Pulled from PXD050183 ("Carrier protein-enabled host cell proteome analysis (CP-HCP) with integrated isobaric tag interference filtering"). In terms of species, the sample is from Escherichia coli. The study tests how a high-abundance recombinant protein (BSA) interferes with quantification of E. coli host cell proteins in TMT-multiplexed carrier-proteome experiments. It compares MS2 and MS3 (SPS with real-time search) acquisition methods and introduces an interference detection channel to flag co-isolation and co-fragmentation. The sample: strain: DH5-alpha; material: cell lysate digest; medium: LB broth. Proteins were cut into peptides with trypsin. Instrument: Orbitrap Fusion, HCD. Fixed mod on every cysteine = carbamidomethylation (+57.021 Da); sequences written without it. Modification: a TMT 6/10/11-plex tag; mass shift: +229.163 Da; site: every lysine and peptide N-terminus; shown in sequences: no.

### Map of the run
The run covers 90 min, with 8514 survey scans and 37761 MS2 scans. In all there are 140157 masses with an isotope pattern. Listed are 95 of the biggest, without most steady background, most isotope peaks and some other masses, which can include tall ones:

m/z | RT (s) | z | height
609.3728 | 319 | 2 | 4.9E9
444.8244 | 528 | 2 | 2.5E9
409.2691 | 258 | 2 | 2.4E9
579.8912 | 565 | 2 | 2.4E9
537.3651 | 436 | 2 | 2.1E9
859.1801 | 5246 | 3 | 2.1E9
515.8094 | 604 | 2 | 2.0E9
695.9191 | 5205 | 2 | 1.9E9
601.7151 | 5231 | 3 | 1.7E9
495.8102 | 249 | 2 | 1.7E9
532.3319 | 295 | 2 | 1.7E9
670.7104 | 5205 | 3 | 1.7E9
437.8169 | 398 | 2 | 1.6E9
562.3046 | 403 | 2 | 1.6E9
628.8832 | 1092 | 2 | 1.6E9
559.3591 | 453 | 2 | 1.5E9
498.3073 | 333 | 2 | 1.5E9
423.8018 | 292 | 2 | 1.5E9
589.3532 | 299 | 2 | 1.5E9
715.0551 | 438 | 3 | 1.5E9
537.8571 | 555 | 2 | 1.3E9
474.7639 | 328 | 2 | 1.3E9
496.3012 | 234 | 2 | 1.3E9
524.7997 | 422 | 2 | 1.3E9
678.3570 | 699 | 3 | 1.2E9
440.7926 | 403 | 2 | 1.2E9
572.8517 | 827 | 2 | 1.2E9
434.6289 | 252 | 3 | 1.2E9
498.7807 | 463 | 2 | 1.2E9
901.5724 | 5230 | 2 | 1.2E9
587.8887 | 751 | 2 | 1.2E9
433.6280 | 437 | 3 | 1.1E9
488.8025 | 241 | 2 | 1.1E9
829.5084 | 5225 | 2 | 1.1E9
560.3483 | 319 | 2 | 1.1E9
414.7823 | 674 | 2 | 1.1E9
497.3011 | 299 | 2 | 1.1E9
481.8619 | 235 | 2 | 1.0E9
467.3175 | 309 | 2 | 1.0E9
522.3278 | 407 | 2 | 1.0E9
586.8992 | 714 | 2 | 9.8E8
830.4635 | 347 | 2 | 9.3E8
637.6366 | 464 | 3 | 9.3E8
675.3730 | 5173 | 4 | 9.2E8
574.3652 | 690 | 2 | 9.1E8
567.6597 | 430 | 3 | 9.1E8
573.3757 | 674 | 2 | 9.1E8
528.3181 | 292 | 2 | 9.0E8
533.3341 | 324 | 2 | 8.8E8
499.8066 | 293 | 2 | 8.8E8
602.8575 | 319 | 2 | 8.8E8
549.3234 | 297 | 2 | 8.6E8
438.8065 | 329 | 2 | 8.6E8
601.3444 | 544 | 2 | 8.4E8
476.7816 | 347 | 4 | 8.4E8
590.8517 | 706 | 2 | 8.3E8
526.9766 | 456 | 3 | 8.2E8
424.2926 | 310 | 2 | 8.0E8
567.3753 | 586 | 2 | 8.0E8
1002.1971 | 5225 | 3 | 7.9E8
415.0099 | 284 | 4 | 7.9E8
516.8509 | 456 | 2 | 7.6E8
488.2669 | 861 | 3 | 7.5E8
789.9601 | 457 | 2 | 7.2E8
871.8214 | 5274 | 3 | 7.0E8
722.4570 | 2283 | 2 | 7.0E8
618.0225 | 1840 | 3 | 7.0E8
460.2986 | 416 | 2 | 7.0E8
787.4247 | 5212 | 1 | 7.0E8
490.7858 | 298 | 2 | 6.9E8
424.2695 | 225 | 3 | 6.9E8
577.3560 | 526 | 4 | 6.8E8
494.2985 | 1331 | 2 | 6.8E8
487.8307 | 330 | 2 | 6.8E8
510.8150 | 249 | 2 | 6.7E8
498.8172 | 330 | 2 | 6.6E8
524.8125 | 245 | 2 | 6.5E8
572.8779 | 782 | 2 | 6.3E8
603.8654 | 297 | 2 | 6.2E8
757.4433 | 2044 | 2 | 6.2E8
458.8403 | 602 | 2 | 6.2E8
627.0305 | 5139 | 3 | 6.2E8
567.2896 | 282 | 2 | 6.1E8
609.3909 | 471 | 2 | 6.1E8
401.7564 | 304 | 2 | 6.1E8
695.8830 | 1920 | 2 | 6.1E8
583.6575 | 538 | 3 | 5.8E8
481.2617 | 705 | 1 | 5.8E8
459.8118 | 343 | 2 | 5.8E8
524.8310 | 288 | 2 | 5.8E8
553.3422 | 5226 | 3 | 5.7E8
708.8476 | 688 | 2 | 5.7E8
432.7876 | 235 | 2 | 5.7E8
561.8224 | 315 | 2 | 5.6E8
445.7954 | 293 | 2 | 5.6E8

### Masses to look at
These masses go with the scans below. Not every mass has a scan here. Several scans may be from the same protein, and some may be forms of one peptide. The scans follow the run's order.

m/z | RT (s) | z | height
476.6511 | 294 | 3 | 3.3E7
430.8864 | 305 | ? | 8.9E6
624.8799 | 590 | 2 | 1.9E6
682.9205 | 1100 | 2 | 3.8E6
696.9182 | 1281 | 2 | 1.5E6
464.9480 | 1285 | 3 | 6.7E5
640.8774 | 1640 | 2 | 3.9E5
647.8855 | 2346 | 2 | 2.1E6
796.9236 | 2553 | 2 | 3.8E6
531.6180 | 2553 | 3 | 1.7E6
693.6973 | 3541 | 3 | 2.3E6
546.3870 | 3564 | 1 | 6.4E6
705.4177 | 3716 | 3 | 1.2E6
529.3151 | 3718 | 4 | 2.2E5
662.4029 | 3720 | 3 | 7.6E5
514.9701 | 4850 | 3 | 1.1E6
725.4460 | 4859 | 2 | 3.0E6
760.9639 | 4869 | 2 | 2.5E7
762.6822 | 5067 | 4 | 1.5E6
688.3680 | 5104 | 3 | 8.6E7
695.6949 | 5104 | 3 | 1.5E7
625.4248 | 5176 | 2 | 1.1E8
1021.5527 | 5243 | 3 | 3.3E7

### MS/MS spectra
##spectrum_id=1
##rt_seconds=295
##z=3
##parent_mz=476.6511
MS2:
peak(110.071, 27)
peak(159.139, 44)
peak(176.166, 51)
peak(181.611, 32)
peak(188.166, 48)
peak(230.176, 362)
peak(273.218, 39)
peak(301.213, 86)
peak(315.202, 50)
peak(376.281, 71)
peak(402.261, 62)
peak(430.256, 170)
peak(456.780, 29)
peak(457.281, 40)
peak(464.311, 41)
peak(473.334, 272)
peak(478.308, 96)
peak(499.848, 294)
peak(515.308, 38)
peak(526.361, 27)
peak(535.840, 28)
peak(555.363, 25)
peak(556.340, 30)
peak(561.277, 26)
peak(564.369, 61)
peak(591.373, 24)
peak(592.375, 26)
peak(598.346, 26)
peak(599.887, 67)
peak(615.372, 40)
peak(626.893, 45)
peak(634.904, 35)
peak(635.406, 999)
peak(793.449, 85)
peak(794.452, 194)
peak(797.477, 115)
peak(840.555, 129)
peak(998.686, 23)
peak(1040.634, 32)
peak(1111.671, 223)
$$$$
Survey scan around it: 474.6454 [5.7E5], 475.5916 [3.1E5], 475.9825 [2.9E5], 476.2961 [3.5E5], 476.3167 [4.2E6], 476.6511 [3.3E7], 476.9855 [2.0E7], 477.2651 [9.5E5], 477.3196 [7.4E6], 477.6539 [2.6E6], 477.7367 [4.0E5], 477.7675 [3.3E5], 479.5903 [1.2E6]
Explained peaks:
| m/z | ion |
|---|---|
| 376.28 | y1 +K |
| 473.33 | y2 +P |
| 998.69 | y5 +PAK |
| 499.85 | y5++ |
| 564.37 | y6++ +E |
| 301.21 | b1 +A |
| 430.26 | b2 +E |
| 598.35 | b4 +PA |
| 478.31 | b5++ +K |
| 555.36 | y6-H2O++ |
| 273.22 | a1 |
| 402.26 | a2 |
| 526.36 | int PAK |
Proposed peptide: AEPAKPK [confident, 99%]

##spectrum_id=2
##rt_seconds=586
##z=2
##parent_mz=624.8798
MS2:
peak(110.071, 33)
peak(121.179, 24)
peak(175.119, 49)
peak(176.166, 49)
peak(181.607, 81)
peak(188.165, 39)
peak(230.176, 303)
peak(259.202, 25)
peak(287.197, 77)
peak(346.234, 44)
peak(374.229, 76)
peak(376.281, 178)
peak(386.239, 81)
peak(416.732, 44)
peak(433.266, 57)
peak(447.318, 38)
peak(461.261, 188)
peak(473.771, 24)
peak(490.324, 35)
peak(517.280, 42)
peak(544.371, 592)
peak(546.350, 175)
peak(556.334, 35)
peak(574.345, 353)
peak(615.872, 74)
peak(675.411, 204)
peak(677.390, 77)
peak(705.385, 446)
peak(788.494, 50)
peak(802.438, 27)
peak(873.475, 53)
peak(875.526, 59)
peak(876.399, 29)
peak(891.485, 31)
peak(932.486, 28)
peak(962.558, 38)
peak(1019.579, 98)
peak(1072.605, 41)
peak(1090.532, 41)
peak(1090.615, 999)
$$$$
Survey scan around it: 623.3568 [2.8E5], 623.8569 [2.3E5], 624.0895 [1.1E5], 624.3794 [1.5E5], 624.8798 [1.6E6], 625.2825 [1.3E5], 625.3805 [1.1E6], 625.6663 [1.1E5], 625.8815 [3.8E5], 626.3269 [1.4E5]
Explained peaks:
| m/z | ion |
|---|---|
| 376.28 | y1 +K |
| 447.32 | y2 +A |
| 544.37 | y3 +P |
| 675.41 | y4 +M |
| 788.49 | y5 +I |
| 875.53 | y6 +S |
| 962.56 | y7 +S |
| 287.20 | b1 +G |
| 374.23 | b2 +S |
| 461.26 | b3 +S |
| 574.35 | b4 +I |
| 705.39 | b5 +M |
| 802.44 | b6 +P |
| 873.48 | b7 +A |
| 386.24 | y5-NH3++ |
| 556.33 | b4-H2O |
| 259.20 | a1 |
| 346.23 | a2 |
| 433.27 | a3 |
| 546.35 | a4 |
| 677.39 | a5 |
| 615.87 | precursor-H2O++ |
Proposed peptide: GSSIMPAK [confident, 99%]

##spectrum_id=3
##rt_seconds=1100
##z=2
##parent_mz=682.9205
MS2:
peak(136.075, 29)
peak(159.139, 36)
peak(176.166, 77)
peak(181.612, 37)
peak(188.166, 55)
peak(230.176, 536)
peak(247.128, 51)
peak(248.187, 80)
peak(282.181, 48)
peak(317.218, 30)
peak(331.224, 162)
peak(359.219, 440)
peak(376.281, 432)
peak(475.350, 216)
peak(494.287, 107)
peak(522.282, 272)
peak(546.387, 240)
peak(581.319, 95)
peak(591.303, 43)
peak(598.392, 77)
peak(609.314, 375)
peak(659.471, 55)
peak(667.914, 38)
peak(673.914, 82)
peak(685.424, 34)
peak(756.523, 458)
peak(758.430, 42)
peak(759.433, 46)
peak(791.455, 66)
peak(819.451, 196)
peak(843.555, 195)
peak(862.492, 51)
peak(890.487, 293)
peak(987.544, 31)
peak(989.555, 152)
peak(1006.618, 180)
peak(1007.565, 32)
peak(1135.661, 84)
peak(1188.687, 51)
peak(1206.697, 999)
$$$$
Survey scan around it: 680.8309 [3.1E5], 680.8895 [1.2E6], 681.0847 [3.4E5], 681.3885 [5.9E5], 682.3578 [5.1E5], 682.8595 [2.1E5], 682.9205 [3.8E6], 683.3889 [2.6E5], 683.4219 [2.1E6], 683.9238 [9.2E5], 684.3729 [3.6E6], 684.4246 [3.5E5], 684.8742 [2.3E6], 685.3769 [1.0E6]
Explained peaks:
| m/z | ion |
|---|---|
| 376.28 | y1 +K |
| 475.35 | y2 +V |
| 546.39 | y3 +A |
| 659.47 | y4 +L |
| 756.52 | y5 +P |
| 843.56 | y6 +S |
| 1006.62 | y7 +Y |
| 359.22 | b1 +E |
| 522.28 | b2 +Y |
| 609.31 | b3 +S |
| 819.45 | b5 +PL |
| 890.49 | b6 +A |
| 989.56 | b7 +V |
| 591.30 | b3-H2O |
| 331.22 | a1 |
| 494.29 | a2 |
| 581.32 | a3 |
| 791.46 | a5 |
| 862.49 | a6 |
| 673.91 | precursor-H2O++ |
| 136.08 | imm. Y |
Proposed peptide: EYSPLAVK [confident, 99%]

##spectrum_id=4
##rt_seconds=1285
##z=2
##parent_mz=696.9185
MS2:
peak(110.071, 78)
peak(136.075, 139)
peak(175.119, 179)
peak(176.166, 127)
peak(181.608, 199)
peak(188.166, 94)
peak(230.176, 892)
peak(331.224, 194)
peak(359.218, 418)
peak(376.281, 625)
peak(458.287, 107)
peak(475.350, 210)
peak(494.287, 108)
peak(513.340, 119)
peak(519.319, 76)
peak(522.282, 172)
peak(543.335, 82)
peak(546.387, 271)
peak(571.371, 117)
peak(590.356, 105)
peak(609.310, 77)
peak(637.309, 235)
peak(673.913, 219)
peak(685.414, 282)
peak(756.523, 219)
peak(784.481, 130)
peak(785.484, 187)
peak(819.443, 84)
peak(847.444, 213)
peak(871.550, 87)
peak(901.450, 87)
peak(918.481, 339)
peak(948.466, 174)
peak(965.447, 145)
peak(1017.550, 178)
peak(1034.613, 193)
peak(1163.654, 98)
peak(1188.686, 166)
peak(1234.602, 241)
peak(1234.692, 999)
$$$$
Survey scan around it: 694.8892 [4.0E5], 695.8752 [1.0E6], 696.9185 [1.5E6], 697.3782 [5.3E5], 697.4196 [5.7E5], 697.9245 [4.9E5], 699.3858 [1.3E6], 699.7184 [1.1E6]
Relative to scan 3, the neutral mass is about 28.00 Da heavier. Recurring here: scan 3's b1, b2, y1, y2, y3 and y5. Moved by the same mass: that scan's b3 to 637.31, b5 to 847.44, b6 to 918.48, b7 to 1017.55, y6 to 871.55.
Explained peaks:
| m/z | ion |
|---|---|
| 376.28 | y1 +K |
| 475.35 | y2 +V |
| 546.39 | y3 +A |
| 756.52 | y5 +PL |
| 871.55 | y6 +S(+27.99) |
| 1034.61 | y7 +Y |
| 359.22 | b1 +E |
| 522.28 | b2 +Y |
| 637.31 | b3 +S(+27.99) |
| 847.44 | b5 +PL |
| 918.48 | b6 +A |
| 1017.55 | b7 +V |
| 331.22 | a1 |
| 494.29 | a2 |
| 609.31 | a3 |
| 136.08 | imm. Y |
Proposed peptide: EYS(+27.99)PLAVK [probable, 90%]

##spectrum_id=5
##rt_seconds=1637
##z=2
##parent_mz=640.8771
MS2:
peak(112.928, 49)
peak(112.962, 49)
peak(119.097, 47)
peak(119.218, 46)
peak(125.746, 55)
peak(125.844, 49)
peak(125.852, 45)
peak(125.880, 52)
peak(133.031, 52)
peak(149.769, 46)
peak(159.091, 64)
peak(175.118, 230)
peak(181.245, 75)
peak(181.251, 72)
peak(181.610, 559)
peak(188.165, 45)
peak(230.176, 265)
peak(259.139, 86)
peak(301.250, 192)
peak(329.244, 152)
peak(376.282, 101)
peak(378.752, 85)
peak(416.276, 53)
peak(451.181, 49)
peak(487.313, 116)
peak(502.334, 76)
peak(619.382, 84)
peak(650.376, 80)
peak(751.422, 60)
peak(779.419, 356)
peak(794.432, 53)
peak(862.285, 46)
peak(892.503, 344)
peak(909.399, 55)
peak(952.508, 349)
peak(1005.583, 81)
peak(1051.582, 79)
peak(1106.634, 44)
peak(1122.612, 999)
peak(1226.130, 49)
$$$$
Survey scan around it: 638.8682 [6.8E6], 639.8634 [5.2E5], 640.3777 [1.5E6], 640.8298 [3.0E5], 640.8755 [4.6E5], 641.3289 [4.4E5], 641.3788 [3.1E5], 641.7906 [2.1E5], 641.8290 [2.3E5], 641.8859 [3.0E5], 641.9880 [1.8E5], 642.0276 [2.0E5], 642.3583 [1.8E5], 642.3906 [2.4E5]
Explained peaks:
| m/z | ion |
|---|---|
| 175.12 | y1 +R |
| 502.33 | y4 +LIT |
| 794.43 | y6 +YE |
| 952.51 | y8 +SA |
| 329.24 | b1 +V |
| 416.28 | b2 +S |
| 487.31 | b3 +A |
| 650.38 | b4 +Y |
| 779.42 | b5 +E |
| 892.50 | b6 +L |
| 1005.58 | b7 +I |
| 1106.63 | b8 +T |
| 259.14 | y2-NH3 |
| 301.25 | a1 |
| 751.42 | a5 |
| 451.18 | int SAYE |
Proposed peptide: VSAYELITR [confident, 99%]

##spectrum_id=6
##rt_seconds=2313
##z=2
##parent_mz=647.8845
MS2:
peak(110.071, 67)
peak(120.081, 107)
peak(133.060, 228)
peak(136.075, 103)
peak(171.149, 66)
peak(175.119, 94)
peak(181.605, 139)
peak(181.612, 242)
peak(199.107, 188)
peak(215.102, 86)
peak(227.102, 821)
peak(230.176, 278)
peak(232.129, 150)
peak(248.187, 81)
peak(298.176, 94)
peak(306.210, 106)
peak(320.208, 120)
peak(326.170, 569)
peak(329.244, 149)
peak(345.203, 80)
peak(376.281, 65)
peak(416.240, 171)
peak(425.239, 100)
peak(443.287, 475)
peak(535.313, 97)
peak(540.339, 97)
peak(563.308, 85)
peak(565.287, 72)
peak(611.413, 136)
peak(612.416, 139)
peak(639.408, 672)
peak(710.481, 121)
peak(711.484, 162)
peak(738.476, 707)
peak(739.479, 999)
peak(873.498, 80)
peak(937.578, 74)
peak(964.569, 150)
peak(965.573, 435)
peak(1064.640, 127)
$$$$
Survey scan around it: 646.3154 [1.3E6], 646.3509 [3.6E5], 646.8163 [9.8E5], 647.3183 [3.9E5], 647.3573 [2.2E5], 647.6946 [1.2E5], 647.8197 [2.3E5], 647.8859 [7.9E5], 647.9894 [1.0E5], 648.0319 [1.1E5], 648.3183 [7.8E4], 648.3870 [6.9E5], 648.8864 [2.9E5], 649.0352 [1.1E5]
Explained peaks:
| m/z | ion |
|---|---|
| 133.06 | y1 +N |
| 232.13 | y2 +V |
| 329.24 | b1 +V |
| 443.29 | b2 +N |
| 540.34 | b3 +P |
| 639.41 | b4 +V |
| 738.48 | b5 +V |
| 964.57 | b7 +PE |
| 215.10 | y2-NH3 |
| 611.41 | a4 |
| 710.48 | a5 |
| 326.17 | int VPE |
| 425.24 | int VVPE |
Proposed peptide: VNPVVPEVVN [confident, 99%]

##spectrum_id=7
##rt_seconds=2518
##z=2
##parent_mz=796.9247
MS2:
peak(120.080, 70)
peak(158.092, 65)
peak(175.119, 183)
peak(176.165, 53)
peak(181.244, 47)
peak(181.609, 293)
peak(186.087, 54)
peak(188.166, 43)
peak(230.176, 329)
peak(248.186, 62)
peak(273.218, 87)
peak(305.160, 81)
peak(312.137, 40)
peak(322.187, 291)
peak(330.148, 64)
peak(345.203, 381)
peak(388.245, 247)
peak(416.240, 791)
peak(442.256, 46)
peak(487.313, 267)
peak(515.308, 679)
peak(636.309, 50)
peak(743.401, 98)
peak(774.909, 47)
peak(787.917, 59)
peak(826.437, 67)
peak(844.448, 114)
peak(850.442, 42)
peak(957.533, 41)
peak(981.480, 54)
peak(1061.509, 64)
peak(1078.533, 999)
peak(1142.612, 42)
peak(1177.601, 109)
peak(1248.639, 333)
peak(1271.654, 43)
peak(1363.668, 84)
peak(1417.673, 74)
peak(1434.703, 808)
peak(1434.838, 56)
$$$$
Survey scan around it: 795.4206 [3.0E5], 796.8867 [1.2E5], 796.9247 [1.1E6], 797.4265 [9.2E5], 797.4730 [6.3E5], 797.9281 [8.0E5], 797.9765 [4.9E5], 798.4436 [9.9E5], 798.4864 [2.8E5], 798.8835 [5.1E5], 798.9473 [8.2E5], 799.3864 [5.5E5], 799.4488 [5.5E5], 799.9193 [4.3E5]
Explained peaks:
| m/z | ion |
|---|---|
| 175.12 | y1 +R |
| 322.19 | y2 +F |
| 636.31 | y5 +GQE |
| 850.44 | y7 +TL |
| 981.48 | y8 +M |
| 1078.53 | y9 +P |
| 1177.60 | y10 +V |
| 1248.64 | y11 +A |
| 345.20 | b1 +D |
| 416.24 | b2 +A |
| 515.31 | b3 +V |
| 743.40 | b5 +PM |
| 844.45 | b6 +T |
| 957.53 | b7 +L |
| 1142.61 | b9 +GQ |
| 1271.65 | b10 +E |
| 158.09 | y1-NH3 |
| 305.16 | y2-NH3 |
| 1061.51 | y9-NH3 |
| 826.44 | b6-H2O |
| 388.25 | a2 |
| 487.31 | a3 |
| 787.92 | precursor-H2O++ |
| 186.09 | int GQ |
| 312.14 | int PMT-H2O |
| 330.15 | int PMT |
| 120.08 | imm. F |
Proposed peptide: DAVPMTLGQEFR [confident, 99%]

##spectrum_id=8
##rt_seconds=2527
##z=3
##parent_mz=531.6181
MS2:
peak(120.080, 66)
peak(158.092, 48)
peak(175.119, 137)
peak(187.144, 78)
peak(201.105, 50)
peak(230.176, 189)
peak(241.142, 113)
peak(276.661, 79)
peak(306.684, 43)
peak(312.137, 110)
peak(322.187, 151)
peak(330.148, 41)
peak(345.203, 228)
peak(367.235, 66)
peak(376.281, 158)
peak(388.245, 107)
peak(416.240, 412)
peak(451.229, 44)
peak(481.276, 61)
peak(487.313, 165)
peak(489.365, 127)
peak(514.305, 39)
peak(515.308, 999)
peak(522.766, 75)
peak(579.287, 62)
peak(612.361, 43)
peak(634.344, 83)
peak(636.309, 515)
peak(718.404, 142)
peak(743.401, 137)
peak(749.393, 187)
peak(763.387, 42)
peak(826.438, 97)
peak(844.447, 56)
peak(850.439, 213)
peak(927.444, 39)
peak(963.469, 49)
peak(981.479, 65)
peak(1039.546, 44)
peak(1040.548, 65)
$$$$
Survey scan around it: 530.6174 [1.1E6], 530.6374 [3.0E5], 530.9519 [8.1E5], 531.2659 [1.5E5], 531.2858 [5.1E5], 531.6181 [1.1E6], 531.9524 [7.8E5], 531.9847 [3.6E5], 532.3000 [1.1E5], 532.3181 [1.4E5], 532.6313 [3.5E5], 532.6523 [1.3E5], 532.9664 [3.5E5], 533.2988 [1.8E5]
Same neutral mass as scan 7, in a different charge state and at about the same time. The peaks in common include that scan's b5, b6, y1, y2, y5, y7 and y8.
Explained peaks:
| m/z | ion |
|---|---|
| 175.12 | y1 +R |
| 322.19 | y2 +F |
| 451.23 | y3 +E |
| 579.29 | y4 +Q |
| 636.31 | y5 +G |
| 749.39 | y6 +L |
| 850.44 | y7 +T |
| 981.48 | y8 +M |
| 612.36 | b4 |
| 743.40 | b5 +M |
| 844.45 | b6 +T |
| 158.09 | y1-NH3 |
| 963.47 | y8-H2O |
| 826.44 | b6-H2O |
| 312.14 | int PMT-H2O |
| 330.15 | int PMT |
| 120.08 | imm. F |
Proposed peptide: DAVPMTLGQEFR [confident, 99%]

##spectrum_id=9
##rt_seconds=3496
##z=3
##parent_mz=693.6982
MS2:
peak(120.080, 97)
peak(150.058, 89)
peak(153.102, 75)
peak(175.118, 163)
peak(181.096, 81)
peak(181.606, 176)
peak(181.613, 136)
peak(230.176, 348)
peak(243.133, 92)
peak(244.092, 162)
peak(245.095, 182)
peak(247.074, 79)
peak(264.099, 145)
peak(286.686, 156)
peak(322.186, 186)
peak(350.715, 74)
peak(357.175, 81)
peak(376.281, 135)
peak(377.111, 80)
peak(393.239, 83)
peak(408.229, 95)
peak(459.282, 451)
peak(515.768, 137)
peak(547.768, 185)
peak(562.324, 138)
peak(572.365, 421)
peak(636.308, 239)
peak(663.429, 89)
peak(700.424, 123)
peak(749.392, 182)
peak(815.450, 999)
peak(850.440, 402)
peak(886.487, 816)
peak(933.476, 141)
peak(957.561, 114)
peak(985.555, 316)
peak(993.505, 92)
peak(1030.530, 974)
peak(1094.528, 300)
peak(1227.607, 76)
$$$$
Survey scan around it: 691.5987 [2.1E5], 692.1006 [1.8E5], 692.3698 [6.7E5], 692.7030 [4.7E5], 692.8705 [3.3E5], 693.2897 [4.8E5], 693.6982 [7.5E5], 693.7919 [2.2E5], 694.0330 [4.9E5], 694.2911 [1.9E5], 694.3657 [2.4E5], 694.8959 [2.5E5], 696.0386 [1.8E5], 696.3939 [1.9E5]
Against scan 7, this peptide measures about 486.24 Da heavier. The peaks in common include that scan's y1, y2, y5 and y7.
Explained peaks:
| m/z | ion |
|---|---|
| 175.12 | y1 +R |
| 322.19 | y2 +F |
| 636.31 | y5 +GQE |
| 749.39 | y6 +L |
| 850.44 | y7 +T |
| 1094.53 | y9 +PM(+15.99) |
| 547.77 | y9++ |
| 459.28 | b2 +TQ |
| 572.37 | b3 +L |
| 700.42 | b4 +Q |
| 815.45 | b5 +D |
| 886.49 | b6 +A |
| 985.56 | b7 +V |
| 933.48 | y8-CH4SO |
| 1030.53 | y9-CH4SO |
| 515.77 | y9-CH4SO++ |
| 957.56 | a7 |
| 244.09 | int QD |
| 245.10 | int PM(+15.99) |
| 357.18 | int LQD |
| 120.08 | imm. F |
Proposed peptide: TQLQDAVPM(+15.99)TLGQEFR [confident, 99%]

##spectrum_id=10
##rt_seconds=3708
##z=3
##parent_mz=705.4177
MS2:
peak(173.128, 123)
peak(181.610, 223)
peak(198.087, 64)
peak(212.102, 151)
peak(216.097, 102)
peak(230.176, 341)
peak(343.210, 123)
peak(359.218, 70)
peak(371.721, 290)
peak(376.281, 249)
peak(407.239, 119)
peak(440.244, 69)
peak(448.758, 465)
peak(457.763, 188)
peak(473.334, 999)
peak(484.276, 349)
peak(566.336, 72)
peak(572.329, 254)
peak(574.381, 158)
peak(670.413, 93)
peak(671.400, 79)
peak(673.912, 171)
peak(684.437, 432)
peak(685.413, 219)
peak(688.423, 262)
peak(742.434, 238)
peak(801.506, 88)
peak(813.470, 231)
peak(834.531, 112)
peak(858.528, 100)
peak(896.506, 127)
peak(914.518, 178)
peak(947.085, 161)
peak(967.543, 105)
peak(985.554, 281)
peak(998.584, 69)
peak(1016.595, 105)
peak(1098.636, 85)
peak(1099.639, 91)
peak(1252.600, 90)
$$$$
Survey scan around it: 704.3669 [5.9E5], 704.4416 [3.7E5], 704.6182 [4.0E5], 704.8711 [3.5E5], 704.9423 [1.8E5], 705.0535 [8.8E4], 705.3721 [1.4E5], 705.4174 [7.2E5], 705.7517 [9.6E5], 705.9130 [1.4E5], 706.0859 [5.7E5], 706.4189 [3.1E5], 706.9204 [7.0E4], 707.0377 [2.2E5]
Explained peaks:
| m/z | ion |
|---|---|
| 376.28 | y1 +K |
| 473.33 | y2 +P |
| 574.38 | y3 +T |
| 688.42 | y4 +N |
| 801.51 | y5 +L |
| 858.53 | y6 +G |
| 1016.60 | y8 +GT |
| 359.22 | b1 +E |
| 572.33 | b3 +VN |
| 685.41 | b4 +L |
| 742.43 | b5 +G |
| 813.47 | b6 +A |
| 914.52 | b7 +T |
| 985.55 | b8 +A |
| 1098.64 | b9 +I |
| 670.41 | y4-H2O |
| 671.40 | y4-NH3 |
| 998.58 | y8-H2O |
| 896.51 | b7-H2O |
| 967.54 | b8-H2O |
| 198.09 | int NT-H2O |
| 216.10 | int NT |
| 1099.64 | b9 13C |
Proposed peptide: EVNLGATAIGTGLNTPK [confident, 99%]

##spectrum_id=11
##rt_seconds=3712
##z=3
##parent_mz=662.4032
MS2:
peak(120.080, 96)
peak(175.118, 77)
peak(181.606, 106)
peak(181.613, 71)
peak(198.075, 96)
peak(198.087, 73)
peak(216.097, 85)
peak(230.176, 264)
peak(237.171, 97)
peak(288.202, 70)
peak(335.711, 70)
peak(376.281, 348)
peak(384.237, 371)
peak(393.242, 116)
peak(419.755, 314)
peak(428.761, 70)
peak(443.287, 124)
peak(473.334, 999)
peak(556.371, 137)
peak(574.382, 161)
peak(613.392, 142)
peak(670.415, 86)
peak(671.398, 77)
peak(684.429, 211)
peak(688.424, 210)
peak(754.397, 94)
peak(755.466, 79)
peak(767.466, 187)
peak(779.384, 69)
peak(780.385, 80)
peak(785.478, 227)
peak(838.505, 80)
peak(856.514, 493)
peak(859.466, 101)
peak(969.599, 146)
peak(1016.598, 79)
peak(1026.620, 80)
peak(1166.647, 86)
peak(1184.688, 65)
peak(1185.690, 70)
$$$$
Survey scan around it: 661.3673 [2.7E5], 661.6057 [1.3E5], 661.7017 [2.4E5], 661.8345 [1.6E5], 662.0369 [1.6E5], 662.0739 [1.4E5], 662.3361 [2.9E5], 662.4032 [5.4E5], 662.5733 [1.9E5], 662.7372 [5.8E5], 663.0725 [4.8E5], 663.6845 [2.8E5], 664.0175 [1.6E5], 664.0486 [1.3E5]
Against scan 10, the neutral mass is about 129.04 Da lighter. Recurring here: that scan's y1, y2, y3, y4 and y8. Moved by the same mass: scan 10's b3 to 443.29 (b2 here), b4 to 556.37 (b3 here), b5 to 613.39 (b4 here), b6 to 684.43 (b5 here), b7 to 785.48 (b6 here).
Explained peaks:
| m/z | ion |
|---|---|
| 376.28 | y1 +K |
| 473.33 | y2 +P |
| 237.17 | y2++ |
| 574.38 | y3 +T |
| 688.42 | y4 +N |
| 1016.60 | y8 |
| 443.29 | b2 +VN |
| 556.37 | b3 +L |
| 613.39 | b4 +G |
| 684.43 | b5 +A |
| 785.48 | b6 +T |
| 856.51 | b7 +A |
| 969.60 | b8 +I |
| 1026.62 | b9 +G |
| 1184.69 | b11 +TG |
| 670.42 | y4-H2O |
| 671.40 | y4-NH3 |
| 335.71 | y4-H2O++ |
| 767.47 | b6-H2O |
| 838.51 | b7-H2O |
| 198.09 | int NT-H2O |
| 216.10 | int NT |
| 1185.69 | b11 13C |
Proposed peptide: VNLGATAIGTGLNTPK [confident, 99%]

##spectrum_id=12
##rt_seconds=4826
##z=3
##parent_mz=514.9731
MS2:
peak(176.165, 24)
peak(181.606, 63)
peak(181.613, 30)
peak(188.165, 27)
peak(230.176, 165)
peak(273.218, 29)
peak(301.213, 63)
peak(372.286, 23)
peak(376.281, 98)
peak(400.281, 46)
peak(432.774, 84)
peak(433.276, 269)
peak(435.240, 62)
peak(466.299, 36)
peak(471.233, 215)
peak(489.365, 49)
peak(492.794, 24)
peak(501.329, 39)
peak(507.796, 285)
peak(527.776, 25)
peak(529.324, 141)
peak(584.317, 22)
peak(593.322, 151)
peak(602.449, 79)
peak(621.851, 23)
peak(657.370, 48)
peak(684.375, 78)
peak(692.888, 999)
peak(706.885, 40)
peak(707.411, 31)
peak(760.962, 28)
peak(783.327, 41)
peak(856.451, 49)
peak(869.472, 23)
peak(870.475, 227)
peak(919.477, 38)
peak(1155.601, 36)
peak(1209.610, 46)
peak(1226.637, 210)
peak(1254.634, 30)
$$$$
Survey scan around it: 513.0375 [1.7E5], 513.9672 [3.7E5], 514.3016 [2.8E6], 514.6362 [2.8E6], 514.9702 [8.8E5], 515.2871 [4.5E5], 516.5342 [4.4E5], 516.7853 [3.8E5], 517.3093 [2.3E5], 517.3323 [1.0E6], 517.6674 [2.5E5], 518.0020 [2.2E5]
Explained peaks:
| m/z | ion |
|---|---|
| 376.28 | y1 +K |
| 489.37 | y2 +L |
| 602.45 | y3 +I |
| 507.80 | y6++ +FQD(+21.98) |
| 621.85 | y8++ +VE |
| 301.21 | b1 +A |
| 400.28 | b2 +V |
| 529.32 | b3 +E |
| 273.22 | a1 |
| 372.29 | a2 |
| 501.33 | a3 |
Proposed peptide: AVEFQDILK with a sodium ion in place of a proton (+21.982 Da); the site is not settled [probable, 90%]

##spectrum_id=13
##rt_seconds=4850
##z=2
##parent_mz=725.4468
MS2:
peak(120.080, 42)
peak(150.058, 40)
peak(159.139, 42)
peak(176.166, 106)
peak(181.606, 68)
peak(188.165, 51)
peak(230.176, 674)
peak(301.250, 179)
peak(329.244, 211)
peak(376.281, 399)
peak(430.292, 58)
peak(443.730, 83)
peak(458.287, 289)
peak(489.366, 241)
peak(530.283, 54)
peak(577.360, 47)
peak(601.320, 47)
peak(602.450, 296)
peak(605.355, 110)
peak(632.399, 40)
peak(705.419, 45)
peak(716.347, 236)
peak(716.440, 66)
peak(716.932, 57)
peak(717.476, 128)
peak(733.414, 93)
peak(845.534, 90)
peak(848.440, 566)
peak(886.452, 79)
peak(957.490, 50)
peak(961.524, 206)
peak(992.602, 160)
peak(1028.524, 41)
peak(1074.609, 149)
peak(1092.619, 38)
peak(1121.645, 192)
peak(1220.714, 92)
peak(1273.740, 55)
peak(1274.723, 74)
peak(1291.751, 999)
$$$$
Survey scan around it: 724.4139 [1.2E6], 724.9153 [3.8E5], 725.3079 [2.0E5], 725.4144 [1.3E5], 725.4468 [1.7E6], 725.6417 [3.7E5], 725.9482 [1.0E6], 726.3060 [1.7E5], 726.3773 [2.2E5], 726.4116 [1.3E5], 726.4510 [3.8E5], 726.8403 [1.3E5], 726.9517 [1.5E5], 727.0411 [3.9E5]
Against scan 12, this peptide measures about 93.02 Da lighter. Recurring here: that scan's y1, y2 and y3.
Explained peaks:
| m/z | ion |
|---|---|
| 376.28 | y1 +K |
| 489.37 | y2 +L |
| 602.45 | y3 +I |
| 717.48 | y4 +D |
| 845.53 | y5 +Q |
| 992.60 | y6 +F |
| 1121.65 | y7 +E |
| 329.24 | b1 +V |
| 458.29 | b2 +E |
| 605.36 | b3 +F |
| 733.41 | b4 +Q |
| 848.44 | b5 +D |
| 961.52 | b6 +I |
| 1074.61 | b7 +L |
| 301.25 | a1 |
| 430.29 | a2 |
| 577.36 | a3 |
| 705.42 | a4 |
| 716.44 | precursor-H2O++ |
| 716.93 | precursor-NH3++ |
| 120.08 | imm. F |
Proposed peptide: VEFQDILK [confident, 99%]

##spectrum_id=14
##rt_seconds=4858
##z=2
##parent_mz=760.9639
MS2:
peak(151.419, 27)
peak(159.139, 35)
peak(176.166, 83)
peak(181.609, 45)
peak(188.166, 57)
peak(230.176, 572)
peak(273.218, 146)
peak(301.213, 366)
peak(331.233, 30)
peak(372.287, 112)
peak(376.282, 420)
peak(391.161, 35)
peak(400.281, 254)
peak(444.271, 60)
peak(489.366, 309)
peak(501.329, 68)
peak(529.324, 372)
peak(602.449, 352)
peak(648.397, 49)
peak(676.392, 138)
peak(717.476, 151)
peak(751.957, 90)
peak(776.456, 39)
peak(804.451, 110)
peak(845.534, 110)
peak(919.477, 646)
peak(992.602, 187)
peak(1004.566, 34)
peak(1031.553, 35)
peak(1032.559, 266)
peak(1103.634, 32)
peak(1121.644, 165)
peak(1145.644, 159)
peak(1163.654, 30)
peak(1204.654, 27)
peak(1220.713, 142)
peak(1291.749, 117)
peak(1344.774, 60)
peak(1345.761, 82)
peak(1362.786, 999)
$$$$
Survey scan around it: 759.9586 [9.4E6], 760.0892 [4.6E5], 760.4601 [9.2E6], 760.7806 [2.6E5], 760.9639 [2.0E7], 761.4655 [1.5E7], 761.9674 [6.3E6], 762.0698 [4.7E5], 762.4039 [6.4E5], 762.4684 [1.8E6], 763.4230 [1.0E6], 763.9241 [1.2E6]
Against scan 12, the neutral mass is about 21.98 Da lighter. The peaks in common include that scan's b1, b2, b3, y1, y2 and y3.
Explained peaks:
| m/z | ion |
|---|---|
| 376.28 | y1 +K |
| 489.37 | y2 +L |
| 602.45 | y3 +I |
| 717.48 | y4 +D |
| 845.53 | y5 +Q |
| 992.60 | y6 +F |
| 1121.64 | y7 +E |
| 1220.71 | y8 +V |
| 301.21 | b1 +A |
| 400.28 | b2 +V |
| 529.32 | b3 +E |
| 676.39 | b4 +F |
| 804.45 | b5 +Q |
| 919.48 | b6 +D |
| 1032.56 | b7 +I |
| 1145.64 | b8 +L |
| 1103.63 | y7-H2O |
| 273.22 | a1 |
| 372.29 | a2 |
| 501.33 | a3 |
| 648.40 | a4 |
| 776.46 | a5 |
| 1004.57 | a7 |
| 751.96 | precursor-H2O++ |
| 391.16 | int FQD |
Proposed peptide: AVEFQDILK [confident, 99%]

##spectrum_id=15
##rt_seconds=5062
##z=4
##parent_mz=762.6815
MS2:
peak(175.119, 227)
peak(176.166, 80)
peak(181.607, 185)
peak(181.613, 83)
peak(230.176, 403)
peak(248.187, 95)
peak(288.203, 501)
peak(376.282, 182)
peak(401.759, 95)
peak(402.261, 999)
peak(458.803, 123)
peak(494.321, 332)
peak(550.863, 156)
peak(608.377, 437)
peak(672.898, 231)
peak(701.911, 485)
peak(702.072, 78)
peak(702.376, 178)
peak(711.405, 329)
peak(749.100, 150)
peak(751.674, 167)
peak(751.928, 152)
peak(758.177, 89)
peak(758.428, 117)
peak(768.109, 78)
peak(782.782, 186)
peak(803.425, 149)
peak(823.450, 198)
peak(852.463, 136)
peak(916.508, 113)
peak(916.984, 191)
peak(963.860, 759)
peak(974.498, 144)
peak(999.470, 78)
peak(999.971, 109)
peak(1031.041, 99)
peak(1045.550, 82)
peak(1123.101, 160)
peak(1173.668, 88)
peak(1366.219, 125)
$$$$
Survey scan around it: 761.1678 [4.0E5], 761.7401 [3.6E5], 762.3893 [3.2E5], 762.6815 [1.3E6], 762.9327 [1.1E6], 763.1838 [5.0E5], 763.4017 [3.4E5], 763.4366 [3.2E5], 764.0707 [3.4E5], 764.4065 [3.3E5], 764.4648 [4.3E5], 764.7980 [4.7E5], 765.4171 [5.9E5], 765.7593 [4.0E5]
Explained peaks:
| m/z | ion |
|---|---|
| 175.12 | y1 +R |
| 288.20 | y2 +L |
| 702.38 | y6 |
| 803.43 | y7 +T |
| 916.51 | y8 +I |
| 1045.55 | y9 +E |
| 701.91 | y10++ +K |
| 852.46 | y12++ +WD |
| 916.98 | y13++ +E |
| 974.50 | y14++ +D |
| 1031.04 | y15++ +L |
| 1123.10 | y17++ +LA |
| 402.26 | b3++ +KTD |
| 458.80 | b4++ +L |
| 494.32 | b5++ +A |
| 550.86 | b6++ +L |
| 608.38 | b7++ +D |
| 672.90 | b8++ +E |
| 823.45 | b10++ +WD |
| 711.41 | b12+++ +KE |
| 749.10 | b13+++ +I |
| 1173.67 | b14++ +T |
| 782.78 | b14+++ |
| 758.18 | precursor-H2O++++ |
| 758.43 | precursor-NH3++++ |
Proposed peptide: KTDLALDEWDKEITPSTELR [confident, 99%]

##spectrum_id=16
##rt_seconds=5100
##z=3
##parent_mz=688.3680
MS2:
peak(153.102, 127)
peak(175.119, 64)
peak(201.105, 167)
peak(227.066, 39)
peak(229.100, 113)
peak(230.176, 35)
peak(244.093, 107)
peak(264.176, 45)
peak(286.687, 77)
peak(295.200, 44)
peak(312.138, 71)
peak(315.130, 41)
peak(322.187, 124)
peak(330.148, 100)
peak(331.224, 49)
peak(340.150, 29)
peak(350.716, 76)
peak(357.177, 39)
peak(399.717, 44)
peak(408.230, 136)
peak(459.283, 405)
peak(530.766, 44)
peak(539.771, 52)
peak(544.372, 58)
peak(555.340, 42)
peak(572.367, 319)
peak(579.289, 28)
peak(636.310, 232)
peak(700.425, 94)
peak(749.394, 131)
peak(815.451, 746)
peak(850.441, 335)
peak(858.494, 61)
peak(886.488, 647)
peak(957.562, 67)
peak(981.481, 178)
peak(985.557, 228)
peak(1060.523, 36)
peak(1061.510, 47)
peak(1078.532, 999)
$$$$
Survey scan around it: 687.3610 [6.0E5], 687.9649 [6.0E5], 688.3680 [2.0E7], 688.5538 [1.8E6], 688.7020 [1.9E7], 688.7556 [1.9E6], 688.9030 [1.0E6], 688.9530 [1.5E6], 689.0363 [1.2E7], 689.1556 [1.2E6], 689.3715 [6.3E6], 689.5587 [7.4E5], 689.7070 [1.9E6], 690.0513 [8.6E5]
Compared with scan 9, the neutral mass is about 15.99 Da lighter. Shared peaks include scan 9's b5, b6, b7, y1, y2, y5, y6 and y7. Moved by the same mass, divided by the ion's charge: that scan's y9 to 1078.53, y9++ to 539.77.
Explained peaks:
| m/z | ion |
|---|---|
| 175.12 | y1 +R |
| 322.19 | y2 +F |
| 579.29 | y4 +QE |
| 636.31 | y5 +G |
| 749.39 | y6 +L |
| 850.44 | y7 +T |
| 981.48 | y8 +M |
| 1078.53 | y9 +P |
| 539.77 | y9++ |
| 459.28 | b2 +TQ |
| 572.37 | b3 +L |
| 700.43 | b4 +Q |
| 815.45 | b5 +D |
| 886.49 | b6 +A |
| 985.56 | b7 +V |
| 1060.52 | y9-H2O |
| 1061.51 | y9-NH3 |
| 530.77 | y9-H2O++ |
| 555.34 | b3-NH3 |
| 544.37 | a3 |
| 858.49 | a6 |
| 957.56 | a7 |
| 201.11 | int PM-CO |
| 229.10 | int PM |
| 244.09 | int QD |
| 312.14 | int PMT-H2O |
| 315.13 | int QDA |
| 330.15 | int PMT |
| 357.18 | int LQD |
Proposed peptide: TQLQDAVPMTLGQEFR [confident, 99%]

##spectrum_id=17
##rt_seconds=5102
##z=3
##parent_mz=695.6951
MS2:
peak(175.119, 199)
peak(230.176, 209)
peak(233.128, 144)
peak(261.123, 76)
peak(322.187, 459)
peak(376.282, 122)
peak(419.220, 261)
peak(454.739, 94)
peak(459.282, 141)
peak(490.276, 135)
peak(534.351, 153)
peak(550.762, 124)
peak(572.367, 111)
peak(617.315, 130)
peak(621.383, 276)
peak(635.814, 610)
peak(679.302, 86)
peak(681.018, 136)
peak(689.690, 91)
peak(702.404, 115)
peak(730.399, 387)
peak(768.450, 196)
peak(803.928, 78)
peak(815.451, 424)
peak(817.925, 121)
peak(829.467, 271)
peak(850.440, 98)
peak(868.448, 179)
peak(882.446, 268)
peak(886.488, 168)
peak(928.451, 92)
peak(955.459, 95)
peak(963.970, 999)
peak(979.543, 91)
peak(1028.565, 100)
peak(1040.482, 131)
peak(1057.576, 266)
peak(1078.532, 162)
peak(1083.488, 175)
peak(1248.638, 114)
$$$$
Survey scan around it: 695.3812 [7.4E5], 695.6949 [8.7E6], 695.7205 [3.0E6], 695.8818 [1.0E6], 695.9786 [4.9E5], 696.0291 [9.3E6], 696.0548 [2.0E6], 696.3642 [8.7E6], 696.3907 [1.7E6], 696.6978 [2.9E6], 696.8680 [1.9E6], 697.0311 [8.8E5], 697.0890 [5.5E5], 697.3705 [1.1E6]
Explained peaks: nothing assigned
Proposed peptide: unknown

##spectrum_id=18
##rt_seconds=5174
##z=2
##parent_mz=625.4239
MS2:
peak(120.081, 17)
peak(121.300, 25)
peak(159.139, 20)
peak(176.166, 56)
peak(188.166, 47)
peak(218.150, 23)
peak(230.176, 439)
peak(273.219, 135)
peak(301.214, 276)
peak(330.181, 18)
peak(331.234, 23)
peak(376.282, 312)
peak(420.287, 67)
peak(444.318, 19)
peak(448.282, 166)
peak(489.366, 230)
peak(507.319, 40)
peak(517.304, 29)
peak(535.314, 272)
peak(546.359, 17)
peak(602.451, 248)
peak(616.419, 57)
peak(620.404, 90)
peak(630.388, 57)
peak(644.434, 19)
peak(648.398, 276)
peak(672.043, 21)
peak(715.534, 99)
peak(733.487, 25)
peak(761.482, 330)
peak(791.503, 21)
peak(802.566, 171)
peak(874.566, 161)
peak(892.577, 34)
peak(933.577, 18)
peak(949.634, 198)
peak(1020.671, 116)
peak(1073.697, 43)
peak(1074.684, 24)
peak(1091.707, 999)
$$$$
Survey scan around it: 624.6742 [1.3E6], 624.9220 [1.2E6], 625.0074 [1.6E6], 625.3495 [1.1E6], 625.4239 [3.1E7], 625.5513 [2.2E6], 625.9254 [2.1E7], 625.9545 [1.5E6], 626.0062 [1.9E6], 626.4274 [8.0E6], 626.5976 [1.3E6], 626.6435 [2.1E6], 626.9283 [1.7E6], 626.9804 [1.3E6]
Explained peaks:
| m/z | ion |
|---|---|
| 376.28 | y1 +K |
| 489.37 | y2 +L |
| 602.45 | y3 +L |
| 715.53 | y4 +I |
| 802.57 | y5 +S |
| 949.63 | y6 +F |
| 301.21 | b1 +A |
| 448.28 | b2 +F |
| 535.31 | b3 +S |
| 648.40 | b4 +I |
| 761.48 | b5 +L |
| 874.57 | b6 +L |
| 517.30 | b3-H2O |
| 630.39 | b4-H2O |
| 273.22 | a1 |
| 420.29 | a2 |
| 507.32 | a3 |
| 620.40 | a4 |
| 733.49 | a5 |
| 616.42 | precursor-H2O++ |
| 120.08 | imm. F |
Proposed peptide: AFSILLK [confident, 99%]

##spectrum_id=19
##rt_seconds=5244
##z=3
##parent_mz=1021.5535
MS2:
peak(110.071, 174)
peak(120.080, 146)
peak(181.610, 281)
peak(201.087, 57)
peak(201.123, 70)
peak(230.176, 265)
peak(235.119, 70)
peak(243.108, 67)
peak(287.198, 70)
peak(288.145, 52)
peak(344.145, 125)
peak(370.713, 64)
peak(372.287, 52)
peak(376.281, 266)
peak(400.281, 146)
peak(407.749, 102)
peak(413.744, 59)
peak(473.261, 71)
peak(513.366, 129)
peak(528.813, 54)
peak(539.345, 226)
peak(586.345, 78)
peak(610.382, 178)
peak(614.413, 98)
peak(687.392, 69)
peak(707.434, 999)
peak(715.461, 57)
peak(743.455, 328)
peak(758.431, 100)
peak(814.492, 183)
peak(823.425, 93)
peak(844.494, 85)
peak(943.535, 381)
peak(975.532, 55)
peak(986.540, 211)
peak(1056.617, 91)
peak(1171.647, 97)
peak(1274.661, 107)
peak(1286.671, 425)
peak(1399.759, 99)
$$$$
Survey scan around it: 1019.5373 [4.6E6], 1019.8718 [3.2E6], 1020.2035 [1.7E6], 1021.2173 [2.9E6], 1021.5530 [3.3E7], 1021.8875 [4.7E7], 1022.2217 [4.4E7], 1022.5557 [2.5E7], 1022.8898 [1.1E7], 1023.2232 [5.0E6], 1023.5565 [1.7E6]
Explained peaks:
| m/z | ion |
|---|---|
| 376.28 | y1 +K |
| 539.35 | y2 +Y |
| 610.38 | y3 +A |
| 707.43 | y4 +P |
| 844.49 | y5 +H |
| 975.53 | y6 +M |
| 287.20 | b1 +G |
| 400.28 | b2 +L |
| 513.37 | b3 +L |
| 614.41 | b4 +T |
| 743.46 | b5 +E |
| 814.49 | b6 +A |
| 943.54 | b7 +E |
| 1056.62 | b8 +L |
| 1171.65 | b9 +D |
| 1286.67 | b10 +D |
| 1399.76 | b11 +I |
| 372.29 | a2 |
| 715.46 | a5 |
| 201.09 | int EA |
| 235.12 | int HP |
| 243.11 | int QN |
| 344.15 | int LDD |
| 110.07 | imm. H |
| 120.08 | imm. F |
Proposed peptide: GLLTEAELDDIFSVQNLMHPAYK [confident, 99%]

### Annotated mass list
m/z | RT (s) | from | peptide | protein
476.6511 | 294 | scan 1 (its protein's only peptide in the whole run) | AEPAKPK | rcsF (rests on one peptide)
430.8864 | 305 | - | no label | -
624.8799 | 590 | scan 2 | GSSIMPAK | aspA
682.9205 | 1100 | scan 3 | EYSPLAVK | aspA
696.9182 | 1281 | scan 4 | EYS(+27.99)PLAVK | aspA
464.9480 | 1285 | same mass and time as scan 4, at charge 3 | EYS(+27.99)PLAVK | aspA
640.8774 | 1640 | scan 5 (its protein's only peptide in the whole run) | VSAYELITR | alr (rests on one peptide)
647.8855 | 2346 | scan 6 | VNPVVPEVVN | aspA
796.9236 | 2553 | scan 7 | DAVPMTLGQEFR | aspA
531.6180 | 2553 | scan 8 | DAVPMTLGQEFR | aspA
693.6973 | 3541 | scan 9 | TQLQDAVPM(+15.99)TLGQEFR | aspA
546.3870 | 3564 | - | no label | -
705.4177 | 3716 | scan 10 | EVNLGATAIGTGLNTPK | aspA
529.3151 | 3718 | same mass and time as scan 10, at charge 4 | EVNLGATAIGTGLNTPK | aspA
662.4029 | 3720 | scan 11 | VNLGATAIGTGLNTPK | aspA
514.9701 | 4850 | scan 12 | AVEFQDILK with a sodium ion in place of a proton (+21.982 Da) (unlocalised) | aspA
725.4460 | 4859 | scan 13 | VEFQDILK | aspA
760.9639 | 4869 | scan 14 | AVEFQDILK | aspA
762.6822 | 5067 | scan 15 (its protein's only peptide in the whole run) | KTDLALDEWDKEITPSTELR | yeaO (rests on one peptide)
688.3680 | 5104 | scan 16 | TQLQDAVPMTLGQEFR | aspA
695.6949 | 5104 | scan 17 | no label | -
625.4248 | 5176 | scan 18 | AFSILLK | aspA
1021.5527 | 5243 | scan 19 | GLLTEAELDDIFSVQNLMHPAYK | aspA

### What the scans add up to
- Scans 2, 3, 4, 6, 7, 8, 9, 10, 11, 12, 13, 14, 16, 18 and 19: 11 peptides of Aspartate ammonia-lyase (aspA, Q8XDS0). These scans cover residues 178-186, 190-212, 227-251, 320-337 and 446-468 of its 478 residues.